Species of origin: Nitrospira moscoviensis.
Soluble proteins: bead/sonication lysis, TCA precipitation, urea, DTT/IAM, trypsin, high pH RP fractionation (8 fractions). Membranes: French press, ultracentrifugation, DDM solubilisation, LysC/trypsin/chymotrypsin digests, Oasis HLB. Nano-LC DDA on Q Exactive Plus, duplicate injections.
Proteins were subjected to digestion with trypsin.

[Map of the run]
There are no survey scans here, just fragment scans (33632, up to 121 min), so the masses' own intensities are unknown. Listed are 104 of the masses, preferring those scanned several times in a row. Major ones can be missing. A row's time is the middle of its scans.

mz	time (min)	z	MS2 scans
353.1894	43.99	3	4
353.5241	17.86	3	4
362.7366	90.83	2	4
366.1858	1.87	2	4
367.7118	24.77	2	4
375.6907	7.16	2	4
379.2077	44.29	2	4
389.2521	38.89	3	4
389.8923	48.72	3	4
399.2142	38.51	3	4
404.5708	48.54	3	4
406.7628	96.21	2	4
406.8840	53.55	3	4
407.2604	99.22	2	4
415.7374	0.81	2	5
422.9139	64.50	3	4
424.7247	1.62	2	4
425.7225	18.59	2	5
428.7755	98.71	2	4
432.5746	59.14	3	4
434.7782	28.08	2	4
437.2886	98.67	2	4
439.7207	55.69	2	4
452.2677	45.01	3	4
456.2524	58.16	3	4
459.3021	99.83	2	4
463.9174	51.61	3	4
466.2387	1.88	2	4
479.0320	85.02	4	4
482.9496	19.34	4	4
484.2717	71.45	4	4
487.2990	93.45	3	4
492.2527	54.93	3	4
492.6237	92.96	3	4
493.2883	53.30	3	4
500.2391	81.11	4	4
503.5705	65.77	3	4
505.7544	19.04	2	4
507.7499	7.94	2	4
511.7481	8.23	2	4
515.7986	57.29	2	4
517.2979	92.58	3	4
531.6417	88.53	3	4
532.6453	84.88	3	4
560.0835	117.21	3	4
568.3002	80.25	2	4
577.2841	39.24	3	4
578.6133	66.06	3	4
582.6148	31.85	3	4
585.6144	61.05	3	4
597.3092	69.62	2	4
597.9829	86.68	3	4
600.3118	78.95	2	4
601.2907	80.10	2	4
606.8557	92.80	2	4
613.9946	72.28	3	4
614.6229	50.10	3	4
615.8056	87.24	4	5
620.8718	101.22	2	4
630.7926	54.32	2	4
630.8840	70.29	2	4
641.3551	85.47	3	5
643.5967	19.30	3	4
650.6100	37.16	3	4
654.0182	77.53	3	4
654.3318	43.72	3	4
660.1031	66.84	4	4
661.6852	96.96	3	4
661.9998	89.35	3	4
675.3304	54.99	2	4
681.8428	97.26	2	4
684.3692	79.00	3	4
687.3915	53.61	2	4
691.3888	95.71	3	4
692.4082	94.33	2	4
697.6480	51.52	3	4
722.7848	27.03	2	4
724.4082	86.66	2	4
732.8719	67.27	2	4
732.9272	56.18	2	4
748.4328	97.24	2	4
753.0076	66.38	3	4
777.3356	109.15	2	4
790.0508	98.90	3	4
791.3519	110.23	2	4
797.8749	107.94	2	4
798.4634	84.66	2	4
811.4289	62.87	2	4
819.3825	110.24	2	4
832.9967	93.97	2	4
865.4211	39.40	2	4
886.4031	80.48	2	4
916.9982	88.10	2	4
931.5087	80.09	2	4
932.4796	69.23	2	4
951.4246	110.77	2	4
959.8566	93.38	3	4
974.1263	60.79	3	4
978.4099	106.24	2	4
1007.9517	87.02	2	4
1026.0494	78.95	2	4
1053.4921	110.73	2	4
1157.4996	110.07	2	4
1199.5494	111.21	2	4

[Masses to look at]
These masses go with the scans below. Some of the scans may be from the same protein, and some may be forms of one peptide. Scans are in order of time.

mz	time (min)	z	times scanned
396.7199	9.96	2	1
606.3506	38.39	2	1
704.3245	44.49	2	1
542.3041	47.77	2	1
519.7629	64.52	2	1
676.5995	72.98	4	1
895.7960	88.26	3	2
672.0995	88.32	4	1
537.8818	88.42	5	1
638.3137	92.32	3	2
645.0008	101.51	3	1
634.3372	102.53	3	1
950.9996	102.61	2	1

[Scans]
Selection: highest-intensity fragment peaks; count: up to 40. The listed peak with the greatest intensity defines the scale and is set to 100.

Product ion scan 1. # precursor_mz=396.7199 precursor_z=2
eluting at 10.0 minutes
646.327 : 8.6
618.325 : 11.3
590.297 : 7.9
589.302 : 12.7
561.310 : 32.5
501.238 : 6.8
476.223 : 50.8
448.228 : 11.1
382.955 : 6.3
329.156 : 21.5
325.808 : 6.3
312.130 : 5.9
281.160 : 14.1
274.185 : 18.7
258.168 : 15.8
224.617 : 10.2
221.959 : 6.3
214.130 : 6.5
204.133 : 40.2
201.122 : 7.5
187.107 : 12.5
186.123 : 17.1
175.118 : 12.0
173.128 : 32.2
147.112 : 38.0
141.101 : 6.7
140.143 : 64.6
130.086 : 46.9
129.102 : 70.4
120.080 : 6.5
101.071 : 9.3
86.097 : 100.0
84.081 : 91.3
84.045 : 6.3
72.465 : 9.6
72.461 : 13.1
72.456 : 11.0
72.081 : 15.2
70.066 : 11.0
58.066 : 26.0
Likeliest peptide: GRDFIGK [0.99]
From: NmrA-like family domain-containing protein 1 (NMRAL, A0A0K2GHQ7)
Explained peaks:
147.11,y1
204.13,y2
214.13,b2
329.16,b3
476.22,b4
589.30,b5
646.33,b6
129.10,y1-H2O
130.09,y1-NH3
186.12,y2-H2O
187.11,y2-NH3
312.13,b3-NH3
448.23,a4
561.31,a5
84.08,imm. K-NH3
86.10,imm. L/I
120.08,imm. F

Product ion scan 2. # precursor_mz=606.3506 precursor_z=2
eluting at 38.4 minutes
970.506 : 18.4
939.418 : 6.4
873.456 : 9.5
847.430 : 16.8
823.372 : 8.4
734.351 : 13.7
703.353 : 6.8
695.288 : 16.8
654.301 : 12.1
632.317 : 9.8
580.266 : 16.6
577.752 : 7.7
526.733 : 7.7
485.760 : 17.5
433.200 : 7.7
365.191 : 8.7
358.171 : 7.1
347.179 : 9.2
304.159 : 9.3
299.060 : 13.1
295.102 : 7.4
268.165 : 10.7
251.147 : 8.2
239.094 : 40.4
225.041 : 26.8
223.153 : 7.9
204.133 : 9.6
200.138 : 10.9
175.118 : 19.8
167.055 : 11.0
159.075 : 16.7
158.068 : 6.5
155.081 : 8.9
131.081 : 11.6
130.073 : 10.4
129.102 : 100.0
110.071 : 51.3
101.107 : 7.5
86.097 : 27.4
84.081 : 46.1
Likeliest peptide: KLPGIAAEDIGK [0.90]
From: NmrA-like family domain-containing protein 1 (NMRAL, A0A0K2GHQ7)
Explained peaks:
204.13,y2
632.32,y6
703.35,y7
873.46,y9
970.51,y10
485.76,y10²⁺
129.10,y1-H2O
101.11,a1
84.08,imm. K-NH3
86.10,imm. L/I

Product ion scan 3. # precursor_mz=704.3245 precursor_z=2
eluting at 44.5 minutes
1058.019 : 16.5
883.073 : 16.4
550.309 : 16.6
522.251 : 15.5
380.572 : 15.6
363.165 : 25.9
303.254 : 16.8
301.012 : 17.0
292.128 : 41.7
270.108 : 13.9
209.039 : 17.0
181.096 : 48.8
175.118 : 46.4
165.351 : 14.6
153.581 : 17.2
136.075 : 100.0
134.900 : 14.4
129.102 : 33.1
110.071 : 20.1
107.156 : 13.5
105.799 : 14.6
Likeliest peptide: YQAMSFDAYRR [0.90]
From: NmrA-like family domain-containing protein 1 (NMRAL, A0A0K2GHQ7)
Explained peaks:
175.12,y1
292.13,b2
363.17,b3
136.08,imm. Y

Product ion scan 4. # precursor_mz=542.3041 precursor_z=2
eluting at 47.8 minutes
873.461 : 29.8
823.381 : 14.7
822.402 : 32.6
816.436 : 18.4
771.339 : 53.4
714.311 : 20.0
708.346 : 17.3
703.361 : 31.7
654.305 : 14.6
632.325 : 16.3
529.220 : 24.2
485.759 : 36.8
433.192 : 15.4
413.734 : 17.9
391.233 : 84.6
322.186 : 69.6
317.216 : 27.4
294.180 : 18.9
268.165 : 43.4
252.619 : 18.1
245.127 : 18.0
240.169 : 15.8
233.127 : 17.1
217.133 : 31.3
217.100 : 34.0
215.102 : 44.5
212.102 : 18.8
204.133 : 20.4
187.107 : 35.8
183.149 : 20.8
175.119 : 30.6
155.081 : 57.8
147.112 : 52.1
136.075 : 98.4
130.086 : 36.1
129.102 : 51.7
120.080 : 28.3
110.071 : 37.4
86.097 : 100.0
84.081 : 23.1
Relative to scan 2, this peptide measures about 128.09 Da lighter. Recurring here: scan 2's y2, y6, y7, y9 and y10²⁺.
Likeliest peptide: LPGIAAEDIGK [0.99]
From: NmrA-like family domain-containing protein 1 (NMRAL, A0A0K2GHQ7)
Explained peaks:
147.11,y1
204.13,y2
317.22,y3
632.33,y6
703.36,y7
816.44,y8
873.46,y9
485.76,y10²⁺
268.17,b3
129.10,y1-H2O
130.09,y1-NH3
187.11,y2-NH3
183.15,a2
240.17,a3
84.08,imm. K-NH3
86.10,imm. L/I

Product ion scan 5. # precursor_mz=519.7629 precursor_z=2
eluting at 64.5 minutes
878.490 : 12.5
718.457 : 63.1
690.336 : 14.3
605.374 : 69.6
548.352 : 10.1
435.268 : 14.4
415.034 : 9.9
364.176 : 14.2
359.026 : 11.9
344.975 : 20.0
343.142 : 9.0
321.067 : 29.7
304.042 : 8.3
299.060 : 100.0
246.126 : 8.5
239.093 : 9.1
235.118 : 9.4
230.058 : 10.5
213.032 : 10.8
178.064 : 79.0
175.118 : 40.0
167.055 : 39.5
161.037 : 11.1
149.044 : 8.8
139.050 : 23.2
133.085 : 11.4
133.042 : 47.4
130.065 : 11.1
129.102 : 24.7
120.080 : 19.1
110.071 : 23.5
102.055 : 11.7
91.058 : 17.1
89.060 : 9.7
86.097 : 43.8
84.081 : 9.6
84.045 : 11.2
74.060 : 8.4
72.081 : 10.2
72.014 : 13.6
Likeliest peptide: C(cam)C(cam)LGLFLR [0.99]
From: NmrA-like family domain-containing protein 1 (NMRAL, A0A0K2GHQ7)
Explained peaks:
175.12,y1
435.27,y3
548.35,y4
605.37,y5
718.46,y6
878.49,y7
321.07,b2
133.04,a1
86.10,imm. L/I
120.08,imm. F

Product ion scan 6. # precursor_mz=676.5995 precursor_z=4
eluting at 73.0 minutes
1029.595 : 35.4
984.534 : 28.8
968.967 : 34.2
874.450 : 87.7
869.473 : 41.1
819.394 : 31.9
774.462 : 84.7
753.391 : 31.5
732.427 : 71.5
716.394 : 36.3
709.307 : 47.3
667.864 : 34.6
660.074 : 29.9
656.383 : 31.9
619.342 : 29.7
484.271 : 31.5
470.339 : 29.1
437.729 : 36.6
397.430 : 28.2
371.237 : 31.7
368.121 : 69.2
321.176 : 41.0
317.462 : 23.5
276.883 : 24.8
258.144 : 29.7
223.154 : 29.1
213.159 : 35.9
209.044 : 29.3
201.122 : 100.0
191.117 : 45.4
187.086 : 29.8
Likeliest peptide: TVGIVGEHLTGAEMAAAM(ox)TAAFGKPVR via the M+2 peak [0.40]; else TVGIVGEHLTGAEM(ox)AAAMTAAFGKPVR via the M+2 peak [0.20]
Positional isomers that this scan does not fully resolve.
From: NmrA-like family domain-containing protein 1 (NMRAL, A0A0K2GHQ7), if the peptide is right
Explained peaks (top candidate):
371.24,y3
774.46,y7
819.39,y16²⁺
201.12,b2
258.14,b3

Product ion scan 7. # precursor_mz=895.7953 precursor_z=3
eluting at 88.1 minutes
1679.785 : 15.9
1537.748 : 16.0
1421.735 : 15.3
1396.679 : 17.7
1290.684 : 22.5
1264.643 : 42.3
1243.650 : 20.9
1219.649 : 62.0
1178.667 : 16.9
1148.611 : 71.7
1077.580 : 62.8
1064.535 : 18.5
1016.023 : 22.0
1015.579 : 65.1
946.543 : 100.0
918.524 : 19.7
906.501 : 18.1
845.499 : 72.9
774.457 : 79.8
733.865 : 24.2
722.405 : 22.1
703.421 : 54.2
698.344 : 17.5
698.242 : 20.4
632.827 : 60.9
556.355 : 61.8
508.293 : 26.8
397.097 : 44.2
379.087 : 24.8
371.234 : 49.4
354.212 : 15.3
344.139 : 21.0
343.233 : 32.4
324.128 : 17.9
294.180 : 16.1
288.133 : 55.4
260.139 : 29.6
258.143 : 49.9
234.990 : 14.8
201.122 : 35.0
Likeliest peptide: TVGIVGEHLTGAEMAAAMTAAFGKPVR [0.99]
From: NmrA-like family domain-containing protein 1 (NMRAL, A0A0K2GHQ7)
Explained peaks:
556.36,y5
703.42,y6
774.46,y7
845.50,y8
946.54,y9
1077.58,y10
1148.61,y11
1219.65,y12
1290.68,y13
1421.74,y14
201.12,b2
258.14,b3
371.23,b4
906.50,b9
1264.64,b13
632.83,b13²⁺
698.34,b14²⁺
733.87,b15²⁺
1537.75,b16
354.21,y3-NH3
343.23,a4
324.13,internal-GEH

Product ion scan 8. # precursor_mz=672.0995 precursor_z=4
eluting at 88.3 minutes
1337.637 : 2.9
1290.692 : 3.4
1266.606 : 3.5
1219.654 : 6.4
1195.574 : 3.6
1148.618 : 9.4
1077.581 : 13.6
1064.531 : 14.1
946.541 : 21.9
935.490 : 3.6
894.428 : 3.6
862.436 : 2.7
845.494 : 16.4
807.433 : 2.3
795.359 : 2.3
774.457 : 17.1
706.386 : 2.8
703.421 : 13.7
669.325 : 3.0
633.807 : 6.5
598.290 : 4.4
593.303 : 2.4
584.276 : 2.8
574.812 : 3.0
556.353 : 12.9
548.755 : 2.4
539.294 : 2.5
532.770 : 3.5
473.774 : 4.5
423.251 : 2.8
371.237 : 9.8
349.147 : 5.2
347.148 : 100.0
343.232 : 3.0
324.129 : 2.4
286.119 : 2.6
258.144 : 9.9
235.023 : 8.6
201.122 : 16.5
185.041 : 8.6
Same neutral mass as scan 7, in a different charge state and at about the same time. The peaks in common include that scan's y6, y7, y8, y9, y10, y11, y12 and y13.
Likeliest peptide: TVGIVGEHLTGAEMAAAMTAAFGKPVR [0.90]
From: NmrA-like family domain-containing protein 1 (NMRAL, A0A0K2GHQ7)
Explained peaks:
371.24,y3
556.35,y5
703.42,y6
774.46,y7
845.49,y8
423.25,y8²⁺
946.54,y9
473.77,y9²⁺
1077.58,y10
539.29,y10²⁺
1148.62,y11
574.81,y11²⁺
1219.65,y12
1290.69,y13
201.12,b2
258.14,b3
324.13,internal-GEH

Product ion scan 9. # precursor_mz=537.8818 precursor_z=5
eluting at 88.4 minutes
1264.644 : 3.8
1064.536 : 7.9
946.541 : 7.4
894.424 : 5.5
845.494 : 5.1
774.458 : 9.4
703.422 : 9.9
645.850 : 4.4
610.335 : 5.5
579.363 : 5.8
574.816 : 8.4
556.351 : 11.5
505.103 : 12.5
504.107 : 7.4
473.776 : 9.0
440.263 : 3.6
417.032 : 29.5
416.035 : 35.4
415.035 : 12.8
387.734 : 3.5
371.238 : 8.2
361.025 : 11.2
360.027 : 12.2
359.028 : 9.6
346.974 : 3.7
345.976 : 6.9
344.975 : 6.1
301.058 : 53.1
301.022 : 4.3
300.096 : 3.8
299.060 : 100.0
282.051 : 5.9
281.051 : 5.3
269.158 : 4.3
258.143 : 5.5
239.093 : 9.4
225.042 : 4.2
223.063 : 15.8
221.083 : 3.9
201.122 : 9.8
Same neutral mass as scan 8, in a different charge state and at about the same time. Recurring here: scan 8's y3, y5, y6, y7, y8, y9, y9²⁺ and y11²⁺.
Likeliest peptide: TVGIVGEHLTGAEMAAAMTAAFGKPVR [0.90]
From: NmrA-like family domain-containing protein 1 (NMRAL, A0A0K2GHQ7)
Explained peaks:
371.24,y3
556.35,y5
703.42,y6
774.46,y7
387.73,y7²⁺
845.49,y8
946.54,y9
473.78,y9²⁺
574.82,y11²⁺
610.34,y12²⁺
645.85,y13²⁺
201.12,b2
258.14,b3
1264.64,b13

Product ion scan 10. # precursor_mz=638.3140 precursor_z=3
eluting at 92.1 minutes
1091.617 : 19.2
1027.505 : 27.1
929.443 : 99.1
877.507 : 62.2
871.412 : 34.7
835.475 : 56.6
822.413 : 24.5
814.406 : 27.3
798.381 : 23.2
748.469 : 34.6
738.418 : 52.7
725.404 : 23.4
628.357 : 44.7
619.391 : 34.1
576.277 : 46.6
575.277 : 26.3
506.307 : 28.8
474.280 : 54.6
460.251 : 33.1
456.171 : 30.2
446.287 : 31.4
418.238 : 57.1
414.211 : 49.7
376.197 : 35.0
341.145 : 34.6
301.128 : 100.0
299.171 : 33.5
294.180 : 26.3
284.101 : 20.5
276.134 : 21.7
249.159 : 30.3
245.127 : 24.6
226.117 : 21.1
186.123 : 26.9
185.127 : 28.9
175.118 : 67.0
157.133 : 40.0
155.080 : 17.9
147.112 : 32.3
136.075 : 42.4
Likeliest peptide: RLGFPGADDLGNMFQFK [0.90]
From: NmrA-like family domain-containing protein 1 (NMRAL, A0A0K2GHQ7)
Explained peaks:
147.11,y1
294.18,y2
871.41,y7
474.28,b4
628.36,b6
814.41,b8
929.44,b9
446.29,a4
226.12,internal-PGA
341.15,internal-PGAD
456.17,internal-PGADD

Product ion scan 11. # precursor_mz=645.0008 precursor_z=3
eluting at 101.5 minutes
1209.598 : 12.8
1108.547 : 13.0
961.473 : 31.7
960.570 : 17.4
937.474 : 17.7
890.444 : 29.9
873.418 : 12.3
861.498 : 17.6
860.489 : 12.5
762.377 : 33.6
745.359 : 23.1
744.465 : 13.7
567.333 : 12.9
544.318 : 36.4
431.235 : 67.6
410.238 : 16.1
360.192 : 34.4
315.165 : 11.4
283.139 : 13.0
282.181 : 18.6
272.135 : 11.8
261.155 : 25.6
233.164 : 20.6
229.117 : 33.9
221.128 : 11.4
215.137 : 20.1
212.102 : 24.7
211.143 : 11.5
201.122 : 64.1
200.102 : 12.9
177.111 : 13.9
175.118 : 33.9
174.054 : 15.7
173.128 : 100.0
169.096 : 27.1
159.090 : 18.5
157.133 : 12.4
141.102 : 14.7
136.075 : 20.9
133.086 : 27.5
Likeliest peptide: SLNPALQTFAQW(diox)LAANR [0.90]
From: NmrA-like family domain-containing protein 1 (NMRAL, A0A0K2GHQ7)
Explained peaks:
175.12,y1
431.24,y4
544.32,y5
890.44,y7
961.47,y8
1108.55,y9
1209.60,y10
201.12,b2
315.17,b3
272.14,y2-NH3
745.36,y6-NH3
873.42,y7-NH3
173.13,a2
141.10,internal-PA-CO
169.10,internal-PA
200.10,internal-AQ
212.10,internal-NP
282.18,internal-PAL
283.14,internal-NPA
410.24,internal-PALQ
159.09,imm. W

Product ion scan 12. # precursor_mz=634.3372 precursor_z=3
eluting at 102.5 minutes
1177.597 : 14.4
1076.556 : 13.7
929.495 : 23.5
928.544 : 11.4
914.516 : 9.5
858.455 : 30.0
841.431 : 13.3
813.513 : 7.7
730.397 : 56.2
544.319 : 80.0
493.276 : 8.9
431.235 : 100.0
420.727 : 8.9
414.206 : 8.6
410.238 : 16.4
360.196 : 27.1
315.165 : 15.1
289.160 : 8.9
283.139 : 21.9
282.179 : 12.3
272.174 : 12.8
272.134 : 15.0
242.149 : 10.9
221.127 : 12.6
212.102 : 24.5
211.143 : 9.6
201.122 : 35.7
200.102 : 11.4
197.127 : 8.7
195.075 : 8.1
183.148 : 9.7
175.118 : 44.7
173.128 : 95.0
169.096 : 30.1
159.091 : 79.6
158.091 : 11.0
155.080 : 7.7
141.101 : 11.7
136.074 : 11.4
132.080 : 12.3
Against scan 11, the neutral mass is about 31.99 Da lighter. Shared peaks include scan 11's b2, b3, y1, y4 and y5. Shifted by that mass: that scan's y7 to 858.46, y8 to 929.50, y9 to 1076.56, y10 to 1177.60.
Likeliest peptide: SLNPALQTFAQWLAANR [0.99]
From: NmrA-like family domain-containing protein 1 (NMRAL, A0A0K2GHQ7)
Explained peaks:
175.12,y1
289.16,y2
360.20,y3
431.24,y4
544.32,y5
730.40,y6
858.46,y7
929.50,y8
1076.56,y9
1177.60,y10
201.12,b2
315.17,b3
158.09,y1-NH3
272.13,y2-NH3
414.21,y4-NH3
841.43,y7-NH3
173.13,a2
141.10,internal-PA-CO
169.10,internal-PA
200.10,internal-AQ
212.10,internal-NP
242.15,internal-LQ
282.18,internal-PAL
283.14,internal-NPA
410.24,internal-PALQ
159.09,imm. W

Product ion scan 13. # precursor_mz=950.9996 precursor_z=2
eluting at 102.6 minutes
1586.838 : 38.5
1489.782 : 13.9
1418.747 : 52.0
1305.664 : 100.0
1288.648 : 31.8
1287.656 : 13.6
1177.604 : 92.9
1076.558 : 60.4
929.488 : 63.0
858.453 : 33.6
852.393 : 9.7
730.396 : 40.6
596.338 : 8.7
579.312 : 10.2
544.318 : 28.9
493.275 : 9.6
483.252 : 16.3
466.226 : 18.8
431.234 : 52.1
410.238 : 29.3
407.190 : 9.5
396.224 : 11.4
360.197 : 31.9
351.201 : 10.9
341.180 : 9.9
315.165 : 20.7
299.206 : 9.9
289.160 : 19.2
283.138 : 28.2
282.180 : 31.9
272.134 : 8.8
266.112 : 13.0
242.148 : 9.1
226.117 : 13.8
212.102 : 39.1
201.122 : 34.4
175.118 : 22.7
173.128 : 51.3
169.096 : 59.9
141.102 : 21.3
Same neutral mass as scan 12, in a different charge state and at about the same time. Recurring here: that scan's y3, y4, y5, y6, y7, y8, y9 and y10.
Likeliest peptide: SLNPALQTFAQWLAANR [0.99]
From: NmrA-like family domain-containing protein 1 (NMRAL, A0A0K2GHQ7)
Explained peaks:
175.12,y1
289.16,y2
360.20,y3
431.23,y4
544.32,y5
730.40,y6
858.45,y7
929.49,y8
1076.56,y9
1177.60,y10
1305.66,y11
1418.75,y12
1489.78,y13
1586.84,y14
201.12,b2
315.17,b3
483.25,b5
596.34,b6
272.13,y2-NH3
1287.66,y11-H2O
1288.65,y11-NH3
466.23,b5-NH3
579.31,b6-NH3
173.13,a2
141.10,internal-PA-CO
169.10,internal-PA
212.10,internal-NP
242.15,internal-LQ
282.18,internal-PAL
283.14,internal-NPA
396.22,internal-LNPA
410.24,internal-PALQ

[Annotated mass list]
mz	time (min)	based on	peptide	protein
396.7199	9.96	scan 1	GRDFIGK	NMRAL
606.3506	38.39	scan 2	KLPGIAAEDIGK	NMRAL
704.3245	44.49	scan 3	YQAMSFDAYRR	NMRAL
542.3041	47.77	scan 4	LPGIAAEDIGK	NMRAL
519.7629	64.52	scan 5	C(cam)C(cam)LGLFLR	NMRAL
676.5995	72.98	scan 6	TVGIVGEHLTGAEMAAAM(ox)TAAFGKPVR via the M+2 peak (only a guess)	NMRAL, if the peptide is right
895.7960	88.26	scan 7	TVGIVGEHLTGAEMAAAMTAAFGKPVR	NMRAL
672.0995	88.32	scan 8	TVGIVGEHLTGAEMAAAMTAAFGKPVR	NMRAL
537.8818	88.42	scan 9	TVGIVGEHLTGAEMAAAMTAAFGKPVR	NMRAL
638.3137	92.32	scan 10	RLGFPGADDLGNMFQFK	NMRAL
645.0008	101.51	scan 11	SLNPALQTFAQW(diox)LAANR	NMRAL
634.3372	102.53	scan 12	SLNPALQTFAQWLAANR	NMRAL
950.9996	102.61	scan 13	SLNPALQTFAQWLAANR	NMRAL

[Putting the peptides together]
- Scans 1, 2, 3, 4, 5, 7, 8, 9, 10, 11, 12 and 13: 8 peptides of NmrA-like family domain-containing protein 1 (NMRAL, A0A0K2GHQ7). These scans cover residues 196-276 and 294-310 of its 316 residues. Scan 6 may belong here too.